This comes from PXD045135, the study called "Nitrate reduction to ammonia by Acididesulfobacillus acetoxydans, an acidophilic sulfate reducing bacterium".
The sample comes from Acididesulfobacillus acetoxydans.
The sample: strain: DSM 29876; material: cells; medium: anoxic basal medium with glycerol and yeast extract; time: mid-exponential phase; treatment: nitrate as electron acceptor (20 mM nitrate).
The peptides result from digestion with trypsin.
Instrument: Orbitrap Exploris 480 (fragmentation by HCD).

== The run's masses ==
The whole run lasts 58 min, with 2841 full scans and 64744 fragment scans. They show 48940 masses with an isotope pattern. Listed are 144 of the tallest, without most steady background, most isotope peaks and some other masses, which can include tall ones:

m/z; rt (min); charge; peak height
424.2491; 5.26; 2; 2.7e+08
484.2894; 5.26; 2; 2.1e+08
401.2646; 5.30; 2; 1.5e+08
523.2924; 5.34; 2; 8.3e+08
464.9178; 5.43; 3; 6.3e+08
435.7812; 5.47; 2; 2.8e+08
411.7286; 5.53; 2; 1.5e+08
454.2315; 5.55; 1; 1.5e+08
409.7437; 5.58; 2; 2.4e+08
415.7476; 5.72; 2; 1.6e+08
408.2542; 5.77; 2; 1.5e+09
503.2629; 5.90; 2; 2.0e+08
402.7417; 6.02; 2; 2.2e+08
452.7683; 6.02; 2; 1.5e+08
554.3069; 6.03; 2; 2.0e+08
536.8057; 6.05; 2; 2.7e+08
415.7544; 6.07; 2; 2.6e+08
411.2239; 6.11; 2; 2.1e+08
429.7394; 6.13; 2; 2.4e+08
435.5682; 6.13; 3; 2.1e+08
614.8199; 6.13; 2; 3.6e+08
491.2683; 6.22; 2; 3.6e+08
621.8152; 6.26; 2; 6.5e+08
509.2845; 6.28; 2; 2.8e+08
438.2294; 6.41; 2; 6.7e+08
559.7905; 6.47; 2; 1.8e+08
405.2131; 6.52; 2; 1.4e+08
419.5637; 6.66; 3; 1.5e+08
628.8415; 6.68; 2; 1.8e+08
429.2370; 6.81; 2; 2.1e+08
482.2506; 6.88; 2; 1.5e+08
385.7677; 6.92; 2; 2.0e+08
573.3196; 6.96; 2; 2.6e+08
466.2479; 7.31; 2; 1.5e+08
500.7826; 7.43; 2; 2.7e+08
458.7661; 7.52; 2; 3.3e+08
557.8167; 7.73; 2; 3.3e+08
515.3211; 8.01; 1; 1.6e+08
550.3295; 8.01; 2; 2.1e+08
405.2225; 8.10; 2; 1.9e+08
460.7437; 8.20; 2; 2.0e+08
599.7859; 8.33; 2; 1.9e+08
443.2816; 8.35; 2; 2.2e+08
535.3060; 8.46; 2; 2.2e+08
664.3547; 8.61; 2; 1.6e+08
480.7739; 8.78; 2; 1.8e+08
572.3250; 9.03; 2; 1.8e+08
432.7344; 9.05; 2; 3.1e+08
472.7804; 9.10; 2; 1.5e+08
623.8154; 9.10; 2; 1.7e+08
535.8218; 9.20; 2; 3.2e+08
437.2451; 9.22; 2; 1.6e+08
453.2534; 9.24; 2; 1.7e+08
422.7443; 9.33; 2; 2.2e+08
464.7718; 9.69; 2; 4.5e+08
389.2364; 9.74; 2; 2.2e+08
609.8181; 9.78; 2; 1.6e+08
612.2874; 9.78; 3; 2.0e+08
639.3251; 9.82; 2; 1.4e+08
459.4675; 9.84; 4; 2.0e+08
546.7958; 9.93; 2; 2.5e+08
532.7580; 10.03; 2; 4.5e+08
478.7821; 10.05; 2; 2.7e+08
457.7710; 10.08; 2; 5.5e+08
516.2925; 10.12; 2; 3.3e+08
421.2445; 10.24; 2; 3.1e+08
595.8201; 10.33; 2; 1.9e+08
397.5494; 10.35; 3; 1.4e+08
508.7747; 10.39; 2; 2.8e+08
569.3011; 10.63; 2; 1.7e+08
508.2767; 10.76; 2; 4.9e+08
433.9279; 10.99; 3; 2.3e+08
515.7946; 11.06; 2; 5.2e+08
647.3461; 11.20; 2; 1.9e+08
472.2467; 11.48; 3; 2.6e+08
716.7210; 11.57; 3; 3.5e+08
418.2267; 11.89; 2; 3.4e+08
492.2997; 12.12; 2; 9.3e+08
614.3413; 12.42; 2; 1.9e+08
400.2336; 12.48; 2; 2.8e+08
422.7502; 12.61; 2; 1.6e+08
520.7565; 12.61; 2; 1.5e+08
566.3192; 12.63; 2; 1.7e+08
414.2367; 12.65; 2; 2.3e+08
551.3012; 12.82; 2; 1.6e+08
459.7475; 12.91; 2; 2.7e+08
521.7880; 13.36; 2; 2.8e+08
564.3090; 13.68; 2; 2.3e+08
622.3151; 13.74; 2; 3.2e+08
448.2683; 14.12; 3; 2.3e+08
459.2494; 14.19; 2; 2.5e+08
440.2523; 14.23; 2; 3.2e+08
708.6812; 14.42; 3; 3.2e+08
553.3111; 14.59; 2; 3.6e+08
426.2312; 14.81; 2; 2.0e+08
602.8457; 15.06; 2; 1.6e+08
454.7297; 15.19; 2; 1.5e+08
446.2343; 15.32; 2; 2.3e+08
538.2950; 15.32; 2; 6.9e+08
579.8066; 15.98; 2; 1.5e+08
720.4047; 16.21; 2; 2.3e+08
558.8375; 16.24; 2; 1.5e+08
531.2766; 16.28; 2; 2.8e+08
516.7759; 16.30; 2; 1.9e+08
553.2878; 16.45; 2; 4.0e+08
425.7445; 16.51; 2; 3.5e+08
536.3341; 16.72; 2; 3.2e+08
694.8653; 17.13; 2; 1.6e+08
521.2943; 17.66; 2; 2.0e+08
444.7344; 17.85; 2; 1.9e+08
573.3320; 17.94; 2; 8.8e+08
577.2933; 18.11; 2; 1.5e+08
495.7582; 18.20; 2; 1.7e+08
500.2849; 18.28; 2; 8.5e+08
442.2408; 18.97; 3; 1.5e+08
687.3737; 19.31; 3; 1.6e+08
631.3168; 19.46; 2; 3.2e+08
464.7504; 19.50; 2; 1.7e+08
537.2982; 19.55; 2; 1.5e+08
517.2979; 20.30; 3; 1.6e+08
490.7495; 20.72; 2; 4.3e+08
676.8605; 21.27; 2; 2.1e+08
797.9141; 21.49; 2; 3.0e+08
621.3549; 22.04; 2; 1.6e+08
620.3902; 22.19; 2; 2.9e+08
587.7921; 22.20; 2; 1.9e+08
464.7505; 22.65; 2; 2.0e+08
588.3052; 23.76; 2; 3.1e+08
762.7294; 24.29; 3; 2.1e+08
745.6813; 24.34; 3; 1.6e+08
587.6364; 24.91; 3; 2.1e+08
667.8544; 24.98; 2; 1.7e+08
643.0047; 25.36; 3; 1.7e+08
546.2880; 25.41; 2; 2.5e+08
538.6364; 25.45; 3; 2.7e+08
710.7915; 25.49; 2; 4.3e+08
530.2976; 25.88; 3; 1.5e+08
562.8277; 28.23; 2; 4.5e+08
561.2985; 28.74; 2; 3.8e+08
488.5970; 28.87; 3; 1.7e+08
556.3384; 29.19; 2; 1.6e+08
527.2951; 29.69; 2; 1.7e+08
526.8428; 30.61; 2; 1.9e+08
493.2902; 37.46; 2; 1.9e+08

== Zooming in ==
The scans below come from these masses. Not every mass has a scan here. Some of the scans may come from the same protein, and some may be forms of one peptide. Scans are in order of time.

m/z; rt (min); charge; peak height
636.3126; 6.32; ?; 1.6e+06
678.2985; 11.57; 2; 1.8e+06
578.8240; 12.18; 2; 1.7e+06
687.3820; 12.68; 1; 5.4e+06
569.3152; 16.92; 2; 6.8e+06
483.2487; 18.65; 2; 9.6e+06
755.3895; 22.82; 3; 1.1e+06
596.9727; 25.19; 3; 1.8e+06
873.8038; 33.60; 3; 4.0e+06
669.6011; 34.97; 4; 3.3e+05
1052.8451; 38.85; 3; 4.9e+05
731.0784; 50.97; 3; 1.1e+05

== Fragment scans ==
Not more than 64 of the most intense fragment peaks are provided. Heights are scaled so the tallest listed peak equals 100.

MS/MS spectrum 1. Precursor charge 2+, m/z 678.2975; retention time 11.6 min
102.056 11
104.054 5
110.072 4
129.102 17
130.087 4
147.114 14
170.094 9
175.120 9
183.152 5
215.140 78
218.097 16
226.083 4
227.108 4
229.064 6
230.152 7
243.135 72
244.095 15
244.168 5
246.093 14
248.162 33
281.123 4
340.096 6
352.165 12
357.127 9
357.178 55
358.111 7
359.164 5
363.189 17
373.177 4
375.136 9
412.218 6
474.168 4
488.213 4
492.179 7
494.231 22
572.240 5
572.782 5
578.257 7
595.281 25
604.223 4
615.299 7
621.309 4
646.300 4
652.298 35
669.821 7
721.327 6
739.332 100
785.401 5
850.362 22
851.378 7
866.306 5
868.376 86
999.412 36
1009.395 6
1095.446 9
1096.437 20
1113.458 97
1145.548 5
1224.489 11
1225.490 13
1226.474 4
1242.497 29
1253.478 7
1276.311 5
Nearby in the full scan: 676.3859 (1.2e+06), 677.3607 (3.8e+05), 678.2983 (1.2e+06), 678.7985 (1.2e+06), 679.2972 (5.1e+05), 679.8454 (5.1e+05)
Match: IENMESGTMDTK
How sure: 99%
Not ruled out: -
Protein: Glutathione-binding protein GsiB (DEACI_1382, A0A8S0WN53)
What each peak is: 739.33: y(7), 1113.46: y(10), 868.38: y(8), 215.14: a(2), 243.14: b(2), 357.18: b(3), 999.41: y(9), 652.30: y(6), 248.16: y(2), 1242.50: y(11), 595.28: y(5), 494.23: y(4), 850.36: y(8)-H2O, 1096.44: y(10)-NH3, 363.19: y(3), 129.10: y(1)-H2O, 218.10: int(NM-CO), 244.10: int(EN), 246.09: int(NM), 147.11: y(1), 1225.49: y(11)-NH3, 102.06: immonium E, 1224.49: y(11)-H2O, 357.13: int(ENM-H2O), 375.14: int(ENM), 1095.45: y(10)-H2O, 230.15: y(2)-H2O, 578.26: y(5)-NH3, 721.33: y(7)-H2O, 104.05: immonium M, 130.09: y(1)-NH3, 488.21: b(4), 226.08: int(EN-H2O)

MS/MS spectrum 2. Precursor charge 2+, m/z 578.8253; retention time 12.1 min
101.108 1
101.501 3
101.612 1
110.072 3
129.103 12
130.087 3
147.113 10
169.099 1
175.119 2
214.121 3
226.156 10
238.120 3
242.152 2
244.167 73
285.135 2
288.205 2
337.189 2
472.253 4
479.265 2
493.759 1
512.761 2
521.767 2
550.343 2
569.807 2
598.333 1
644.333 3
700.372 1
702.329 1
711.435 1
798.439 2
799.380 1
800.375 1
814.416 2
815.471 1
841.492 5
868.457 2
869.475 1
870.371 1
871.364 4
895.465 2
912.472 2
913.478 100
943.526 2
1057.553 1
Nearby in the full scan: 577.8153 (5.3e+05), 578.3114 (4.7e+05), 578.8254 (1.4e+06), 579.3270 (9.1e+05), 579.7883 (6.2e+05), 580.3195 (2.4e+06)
Match: VNIDRLSDPK
How sure: 99%
Not ruled out: -
Protein: Glutathione-binding protein GsiB (DEACI_1382, A0A8S0WN53)
What each peak is: 913.48: b(8), 244.17: y(2), 129.10: y(1)-H2O, 226.16: y(2)-H2O, 147.11: y(1), 472.25: int(DRLS), 214.12: b(2), 130.09: y(1)-NH3, 895.47: b(8)-H2O, 943.53: y(8), 101.11: immonium K, 598.33: b(5)

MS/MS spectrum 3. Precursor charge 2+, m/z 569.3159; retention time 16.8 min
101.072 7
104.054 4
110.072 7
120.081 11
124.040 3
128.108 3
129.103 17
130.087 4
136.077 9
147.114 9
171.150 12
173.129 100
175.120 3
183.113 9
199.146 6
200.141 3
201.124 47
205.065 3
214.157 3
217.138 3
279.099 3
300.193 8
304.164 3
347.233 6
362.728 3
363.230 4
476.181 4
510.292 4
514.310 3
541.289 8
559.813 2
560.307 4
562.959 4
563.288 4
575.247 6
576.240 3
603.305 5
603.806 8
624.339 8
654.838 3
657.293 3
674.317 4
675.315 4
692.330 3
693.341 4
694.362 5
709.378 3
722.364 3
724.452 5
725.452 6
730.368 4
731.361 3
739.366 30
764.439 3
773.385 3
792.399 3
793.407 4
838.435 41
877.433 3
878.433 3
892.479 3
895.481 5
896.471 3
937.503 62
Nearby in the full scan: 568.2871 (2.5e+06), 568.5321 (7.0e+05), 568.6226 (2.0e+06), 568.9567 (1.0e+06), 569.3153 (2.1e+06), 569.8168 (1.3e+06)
Match: TVVVDNYTVK
How sure: 99%
Not ruled out: -
Protein: Glutathione-binding protein GsiB (DEACI_1382, A0A8S0WN53)
What each peak is: 173.13: a(2), 937.50: y(8), 201.12: b(2), 838.44: y(7), 739.37: y(6), 129.10: y(1)-H2O, 171.15: int(VV-CO), 147.11: y(1), 183.11: b(2)-H2O, 136.08: immonium Y, 624.34: y(5), 300.19: b(3), 347.23: y(3), 199.15: int(VV), 560.31: precursor-H2O^2, 130.09: y(1)-NH3, 510.29: y(4), 773.39: b(7)-H2O

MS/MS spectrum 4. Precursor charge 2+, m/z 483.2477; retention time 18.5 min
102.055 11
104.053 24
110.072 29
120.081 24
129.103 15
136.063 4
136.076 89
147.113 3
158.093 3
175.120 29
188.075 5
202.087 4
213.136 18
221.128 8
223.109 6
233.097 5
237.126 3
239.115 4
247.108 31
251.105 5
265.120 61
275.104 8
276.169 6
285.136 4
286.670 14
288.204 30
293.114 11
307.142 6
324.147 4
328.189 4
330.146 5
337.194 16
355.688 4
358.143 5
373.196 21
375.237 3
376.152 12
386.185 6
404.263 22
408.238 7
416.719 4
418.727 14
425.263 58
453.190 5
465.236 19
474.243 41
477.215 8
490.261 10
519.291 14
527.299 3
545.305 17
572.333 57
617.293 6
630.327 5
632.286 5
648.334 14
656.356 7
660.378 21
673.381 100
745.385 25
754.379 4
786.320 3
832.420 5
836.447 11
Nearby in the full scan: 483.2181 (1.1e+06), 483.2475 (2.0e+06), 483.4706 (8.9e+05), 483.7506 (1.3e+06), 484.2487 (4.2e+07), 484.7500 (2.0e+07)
Match: EYTFHLR
How sure: 99%
Not ruled out: -
Protein: Glutathione-binding protein GsiB (DEACI_1382, A0A8S0WN53)
What each peak is: 673.38: y(5), 136.08: immonium Y, 265.12: a(2), 425.26: y(3), 572.33: y(4), 474.24: precursor-H2O^2, 288.20: y(2), 110.07: immonium H, 175.12: y(1), 120.08: immonium F, 337.19: y(5)^2, 286.67: y(4)^2, 418.73: y(6)^2, 376.15: b(3)-H2O, 102.06: a(1), 836.45: y(6), 293.11: b(2), 275.10: b(2)-H2O, 656.36: y(5)-NH3, 408.24: y(3)-NH3, 386.19: int(TFH), 328.19: y(5)-H2O^2, 285.14: int(FH), 158.09: y(1)-NH3
Likely interfering peptide: MEWHYTSYSPEDTRK (4+), giving 147.11: y(1), 404.26: y(3), 519.29: y(4), 648.33: y(5), 745.39: y(6), 832.42: y(7)

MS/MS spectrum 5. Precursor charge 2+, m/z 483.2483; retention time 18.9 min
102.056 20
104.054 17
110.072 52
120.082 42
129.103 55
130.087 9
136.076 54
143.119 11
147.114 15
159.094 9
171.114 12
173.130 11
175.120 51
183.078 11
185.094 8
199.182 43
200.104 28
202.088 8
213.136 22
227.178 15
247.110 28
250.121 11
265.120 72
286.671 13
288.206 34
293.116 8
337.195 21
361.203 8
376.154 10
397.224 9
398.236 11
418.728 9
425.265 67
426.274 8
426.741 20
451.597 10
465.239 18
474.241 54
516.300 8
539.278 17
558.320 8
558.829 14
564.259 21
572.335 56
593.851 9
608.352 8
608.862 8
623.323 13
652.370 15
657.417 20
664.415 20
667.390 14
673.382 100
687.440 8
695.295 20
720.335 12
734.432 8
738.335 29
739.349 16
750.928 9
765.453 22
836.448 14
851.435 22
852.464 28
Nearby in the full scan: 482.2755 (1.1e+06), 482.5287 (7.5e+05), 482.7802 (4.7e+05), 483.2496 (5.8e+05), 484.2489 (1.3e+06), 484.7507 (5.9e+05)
Same precursor as scan 4 and at about the same time. Shared peaks include scan 4's y(2), y(3), y(4), y(4)^2, y(5), y(5)^2, y(6) and y(6)^2.
Match: EYTFHLR
How sure: 99%
Not ruled out: -
Protein: Glutathione-binding protein GsiB (DEACI_1382, A0A8S0WN53)
What each peak is: 673.38: y(5), 265.12: a(2), 425.27: y(3), 572.34: y(4), 136.08: immonium Y, 474.24: precursor-H2O^2, 110.07: immonium H, 175.12: y(1), 120.08: immonium F, 288.21: y(2), 337.20: y(5)^2, 102.06: a(1), 836.45: y(6), 286.67: y(4)^2, 376.15: b(3)-H2O, 418.73: y(6)^2, 293.12: b(2)

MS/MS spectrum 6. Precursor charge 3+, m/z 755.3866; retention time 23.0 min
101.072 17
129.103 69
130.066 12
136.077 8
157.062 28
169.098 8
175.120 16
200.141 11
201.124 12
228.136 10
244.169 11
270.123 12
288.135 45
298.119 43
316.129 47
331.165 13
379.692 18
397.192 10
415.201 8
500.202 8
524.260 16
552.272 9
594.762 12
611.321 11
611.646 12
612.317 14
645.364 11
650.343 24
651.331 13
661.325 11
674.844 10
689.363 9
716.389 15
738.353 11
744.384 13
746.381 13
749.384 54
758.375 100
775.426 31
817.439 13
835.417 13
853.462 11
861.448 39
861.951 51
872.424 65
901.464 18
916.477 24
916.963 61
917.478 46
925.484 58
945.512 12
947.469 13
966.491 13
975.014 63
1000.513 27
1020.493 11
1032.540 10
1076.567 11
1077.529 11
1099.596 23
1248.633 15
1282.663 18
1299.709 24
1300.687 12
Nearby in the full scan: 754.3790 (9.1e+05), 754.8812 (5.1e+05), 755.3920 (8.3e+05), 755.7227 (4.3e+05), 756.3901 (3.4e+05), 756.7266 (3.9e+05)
Match: EWVQGDHLTVVKNPHYWR
How sure: 99%
Not ruled out: -
Protein: Glutathione-binding protein GsiB (DEACI_1382, A0A8S0WN53)
What each peak is: 758.38: y(5), 872.42: y(6), 975.01: y(16)^2, 916.96: y(15)-NH3^2, 925.48: y(15)^2, 749.38: precursor-H2O^3, 861.95: b(15)-H2O^2, 316.13: b(2), 288.14: a(2), 298.12: b(2)-H2O, 861.45: y(14)^2, 775.43: y(12)^2, 1000.51: y(7), 1299.71: y(10), 916.48: y(15)-H2O^2, 650.34: y(10)^2, 1099.60: y(8), 379.69: y(5)^2, 1282.66: y(10)-NH3, 101.07: immonium Q, 175.12: y(1), 524.26: y(3), 966.49: y(16)-NH3^2, 331.17: y(4)^2, 201.12: int(TV), 661.33: y(4), 200.14: int(VQ-CO), 228.14: int(VQ), 397.19: b(3)-H2O, 415.20: b(3), 136.08: immonium Y

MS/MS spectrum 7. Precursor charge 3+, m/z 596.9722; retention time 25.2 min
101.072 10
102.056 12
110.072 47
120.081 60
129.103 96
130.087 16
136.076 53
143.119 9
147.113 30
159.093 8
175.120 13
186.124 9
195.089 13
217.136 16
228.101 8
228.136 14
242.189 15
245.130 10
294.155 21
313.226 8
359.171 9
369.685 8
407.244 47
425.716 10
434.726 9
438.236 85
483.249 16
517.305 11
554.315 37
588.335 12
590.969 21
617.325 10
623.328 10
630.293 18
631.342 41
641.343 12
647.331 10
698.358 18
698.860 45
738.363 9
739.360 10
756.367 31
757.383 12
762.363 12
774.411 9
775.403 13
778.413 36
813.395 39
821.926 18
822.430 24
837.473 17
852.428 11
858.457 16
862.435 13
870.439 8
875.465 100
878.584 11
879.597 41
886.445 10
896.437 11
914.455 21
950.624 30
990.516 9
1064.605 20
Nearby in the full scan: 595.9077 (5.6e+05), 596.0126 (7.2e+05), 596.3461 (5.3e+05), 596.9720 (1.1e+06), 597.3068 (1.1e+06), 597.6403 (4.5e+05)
Match: HGVIFSDGTPFNAEAVK
How sure: 99%
Not ruled out: -
Protein: Glutathione-binding protein GsiB (DEACI_1382, A0A8S0WN53)
What each peak is: 875.47: y(8), 129.10: y(1)-H2O, 438.24: y(8)^2, 120.08: immonium F, 110.07: immonium H, 407.24: b(4), 631.34: y(6), 813.40: b(8), 554.32: b(5), 778.41: y(7), 756.37: b(7), 147.11: y(1), 294.16: b(3), 590.97: precursor-H2O^3, 630.29: int(PFNAEA), 217.14: int(PF-CO), 130.09: y(1)-NH3, 195.09: b(2), 102.06: immonium E, 641.34: b(6), 896.44: b(9)-H2O, 517.31: y(5), 623.33: b(6)-H2O, 245.13: int(PF), 739.36: y(14)-H2O^2, 359.17: int(PFN), 738.36: b(7)-H2O, 369.69: b(7)-H2O^2
Likely interfering peptide: HVYSFQYSGTDDLVR (3+), giving 175.12: y(1), 617.33: y(5), 762.36: b(6), 775.40: y(7), 862.44: y(8)

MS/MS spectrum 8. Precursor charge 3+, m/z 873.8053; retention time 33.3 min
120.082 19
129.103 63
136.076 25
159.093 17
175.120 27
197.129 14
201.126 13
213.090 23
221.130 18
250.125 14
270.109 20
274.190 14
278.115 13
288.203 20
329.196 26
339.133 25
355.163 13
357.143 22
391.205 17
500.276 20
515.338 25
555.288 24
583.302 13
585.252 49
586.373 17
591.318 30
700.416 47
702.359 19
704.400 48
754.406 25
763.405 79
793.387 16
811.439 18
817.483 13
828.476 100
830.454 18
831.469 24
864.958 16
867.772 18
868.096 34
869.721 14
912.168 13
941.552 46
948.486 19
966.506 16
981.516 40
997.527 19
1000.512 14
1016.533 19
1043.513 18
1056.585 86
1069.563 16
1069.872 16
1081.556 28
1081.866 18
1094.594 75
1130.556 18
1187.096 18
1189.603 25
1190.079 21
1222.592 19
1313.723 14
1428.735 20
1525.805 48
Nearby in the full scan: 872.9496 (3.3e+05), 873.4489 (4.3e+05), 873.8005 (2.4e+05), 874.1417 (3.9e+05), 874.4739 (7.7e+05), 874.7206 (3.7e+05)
Match: NYLKDAYLLPDGSLDIQNAQIVR
How sure: 99%
Not ruled out: -
Protein: Glutathione-binding protein GsiB (DEACI_1382, A0A8S0WN53)
What each peak is: 828.48: y(7), 1056.59: y(9), 763.41: y(14)^2, 1094.59: b(9), 585.25: int(PDGSLD), 1525.81: y(14), 700.42: y(6), 941.55: y(8), 981.52: b(8), 175.12: y(1), 136.08: immonium Y, 754.41: y(14)-H2O^2, 515.34: y(4), 213.09: int(PD), 357.14: int(PDGS), 270.11: int(PDG), 1428.74: y(13), 811.44: y(7)-NH3, 391.21: b(3), 586.37: y(5), 1313.72: y(12), 250.13: a(2), 274.19: y(2), 278.12: b(2), 201.13: int(SL)

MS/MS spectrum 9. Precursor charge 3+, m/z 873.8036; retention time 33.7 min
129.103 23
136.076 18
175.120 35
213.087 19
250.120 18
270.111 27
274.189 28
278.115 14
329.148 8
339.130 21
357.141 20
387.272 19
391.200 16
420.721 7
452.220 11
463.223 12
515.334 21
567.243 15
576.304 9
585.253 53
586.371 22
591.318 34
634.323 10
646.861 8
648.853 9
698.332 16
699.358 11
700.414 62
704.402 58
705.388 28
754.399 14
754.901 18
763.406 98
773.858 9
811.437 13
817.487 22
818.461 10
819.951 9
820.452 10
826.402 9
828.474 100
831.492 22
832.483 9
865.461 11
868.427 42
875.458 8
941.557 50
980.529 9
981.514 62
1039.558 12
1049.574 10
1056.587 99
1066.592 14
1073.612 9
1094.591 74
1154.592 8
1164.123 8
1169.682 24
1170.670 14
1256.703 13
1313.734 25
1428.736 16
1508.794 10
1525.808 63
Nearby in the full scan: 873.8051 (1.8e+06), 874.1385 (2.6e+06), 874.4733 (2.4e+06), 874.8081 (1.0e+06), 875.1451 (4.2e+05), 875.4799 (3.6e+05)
The same precursor as scan 8 and at about the same time. Shared peaks include scan 8's y(5), y(6), y(7), y(8), y(9), y(12), y(14) and y(14)^2.
Match: NYLKDAYLLPDGSLDIQNAQIVR
How sure: 99%
Not ruled out: -
Protein: Glutathione-binding protein GsiB (DEACI_1382, A0A8S0WN53)
What each peak is: 828.47: y(7), 1056.59: y(9), 763.41: y(14)^2, 1094.59: b(9), 1525.81: y(14), 700.41: y(6), 981.51: b(8), 585.25: int(PDGSLD), 941.56: y(8), 868.43: b(7), 175.12: y(1), 274.19: y(2), 270.11: int(PDG), 1313.73: y(12), 586.37: y(5), 515.33: y(4), 357.14: int(PDGS), 387.27: y(3), 213.09: int(PD), 754.90: y(14)-NH3^2, 250.12: a(2), 136.08: immonium Y, 391.20: b(3), 754.40: y(14)-H2O^2, 278.12: b(2), 1256.70: y(11), 1039.56: y(9)-NH3, 463.22: int(DAYL), 820.45: y(15)^2 isotope, 634.32: b(5), 819.95: y(15)^2, 648.85: y(12)-NH3^2

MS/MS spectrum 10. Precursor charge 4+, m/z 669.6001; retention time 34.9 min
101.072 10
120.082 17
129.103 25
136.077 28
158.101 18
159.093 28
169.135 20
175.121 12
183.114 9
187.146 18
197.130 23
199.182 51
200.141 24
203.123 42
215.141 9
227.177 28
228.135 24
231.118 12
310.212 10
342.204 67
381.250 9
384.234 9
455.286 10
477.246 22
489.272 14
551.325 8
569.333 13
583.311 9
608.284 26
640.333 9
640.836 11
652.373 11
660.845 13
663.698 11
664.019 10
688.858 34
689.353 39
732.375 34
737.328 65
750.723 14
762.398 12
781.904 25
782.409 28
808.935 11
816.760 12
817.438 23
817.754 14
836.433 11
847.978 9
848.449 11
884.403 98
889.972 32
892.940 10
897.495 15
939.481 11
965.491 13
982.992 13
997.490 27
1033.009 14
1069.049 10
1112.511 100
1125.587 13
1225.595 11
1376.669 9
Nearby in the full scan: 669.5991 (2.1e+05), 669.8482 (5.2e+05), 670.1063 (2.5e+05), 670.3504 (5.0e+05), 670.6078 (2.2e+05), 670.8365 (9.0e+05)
Match: MVPVLATSWQVSPDAKEYTFHLR
How sure: 90%
Not ruled out: -
Protein: Glutathione-binding protein GsiB (DEACI_1382, A0A8S0WN53)
What each peak is: 203.12: a(2), 688.86: y(11)^2, 732.38: y(12)^2, 782.41: y(13)^2 isotope, 159.09: immonium W, 136.08: immonium Y, 781.90: y(13)^2, 120.08: immonium F, 1033.01: y(17)^2, 965.49: y(7), 569.33: int(PVLATS), 175.12: y(1), 231.12: b(2), 640.84: y(10)^2 isotope, 836.43: y(6), 310.21: int(PVL), 101.07: immonium Q, 640.33: y(10)^2, 381.25: int(PVLA)
Likely interfering peptide: ILDLFEMSAGSR (2+), giving 227.18: b(2), 342.20: b(3), 455.29: b(4), 477.25: y(5), 608.28: y(6), 737.33: y(7), 884.40: y(8), 997.49: y(9), 1112.51: y(10), 1225.60: y(11)

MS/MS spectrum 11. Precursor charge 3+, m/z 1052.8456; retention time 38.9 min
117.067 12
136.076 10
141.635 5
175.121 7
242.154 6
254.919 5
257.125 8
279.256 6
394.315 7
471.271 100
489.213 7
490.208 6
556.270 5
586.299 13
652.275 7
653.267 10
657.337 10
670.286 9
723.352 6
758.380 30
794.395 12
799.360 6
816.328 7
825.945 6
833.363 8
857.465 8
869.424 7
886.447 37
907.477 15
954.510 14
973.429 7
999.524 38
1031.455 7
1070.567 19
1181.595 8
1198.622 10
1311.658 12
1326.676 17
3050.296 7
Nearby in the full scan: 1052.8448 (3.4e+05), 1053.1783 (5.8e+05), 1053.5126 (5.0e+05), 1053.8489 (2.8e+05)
Match: GYNTAYYQNSVVNNEIQQAIQTADPAQR
How sure: 90%
Not ruled out: -
Protein: Glutathione-binding protein GsiB (DEACI_1382, A0A8S0WN53)
What each peak is: 471.27: y(4), 999.52: y(9), 886.45: y(8), 758.38: y(7), 1070.57: y(10), 1326.68: y(12), 586.30: y(5), 136.08: immonium Y, 1198.62: y(11), 657.34: y(6), 653.27: b(6)-NH3, 670.29: b(6), 1181.60: y(11)-NH3, 833.36: b(7), 257.13: int(QQ), 869.42: y(8)-NH3, 489.21: b(5)-H2O, 175.12: y(1), 652.28: b(6)-H2O, 816.33: b(7)-NH3, 242.15: int(IQ)

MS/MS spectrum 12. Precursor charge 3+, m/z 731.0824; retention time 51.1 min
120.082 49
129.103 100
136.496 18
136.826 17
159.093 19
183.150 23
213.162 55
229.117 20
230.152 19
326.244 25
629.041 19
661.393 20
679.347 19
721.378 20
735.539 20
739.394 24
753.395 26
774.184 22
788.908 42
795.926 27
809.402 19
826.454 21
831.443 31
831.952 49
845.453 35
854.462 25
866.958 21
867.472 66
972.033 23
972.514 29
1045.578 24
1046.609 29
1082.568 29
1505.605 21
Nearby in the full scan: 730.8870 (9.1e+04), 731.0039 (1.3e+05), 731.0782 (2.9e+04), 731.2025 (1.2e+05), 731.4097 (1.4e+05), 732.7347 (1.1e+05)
Match: no confident match

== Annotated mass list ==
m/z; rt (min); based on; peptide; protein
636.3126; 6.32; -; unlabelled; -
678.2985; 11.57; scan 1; IENMESGTMDTK; Glutathione-binding protein GsiB (A0A8S0WN53)
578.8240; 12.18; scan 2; VNIDRLSDPK; Glutathione-binding protein GsiB (A0A8S0WN53)
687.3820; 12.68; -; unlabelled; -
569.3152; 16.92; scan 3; TVVVDNYTVK; Glutathione-binding protein GsiB (A0A8S0WN53)
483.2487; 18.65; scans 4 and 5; EYTFHLR; Glutathione-binding protein GsiB (A0A8S0WN53)
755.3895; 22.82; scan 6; EWVQGDHLTVVKNPHYWR; Glutathione-binding protein GsiB (A0A8S0WN53)
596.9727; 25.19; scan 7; HGVIFSDGTPFNAEAVK; Glutathione-binding protein GsiB (A0A8S0WN53)
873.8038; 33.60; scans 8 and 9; NYLKDAYLLPDGSLDIQNAQIVR; Glutathione-binding protein GsiB (A0A8S0WN53)
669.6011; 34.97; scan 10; MVPVLATSWQVSPDAKEYTFHLR; Glutathione-binding protein GsiB (A0A8S0WN53)
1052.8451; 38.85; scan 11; GYNTAYYQNSVVNNEIQQAIQTADPAQR; Glutathione-binding protein GsiB (A0A8S0WN53)
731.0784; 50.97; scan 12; unlabelled; -

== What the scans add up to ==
- Scans 1, 2, 3, 4, 5, 6, 7, 8, 9, 10 and 11: 9 peptides of Glutathione-binding protein GsiB (DEACI_1382, A0A8S0WN53). These scans cover residues 84-133, 148-157, 205-222, 392-403, 446-473 and 504-526 of its 526 residues.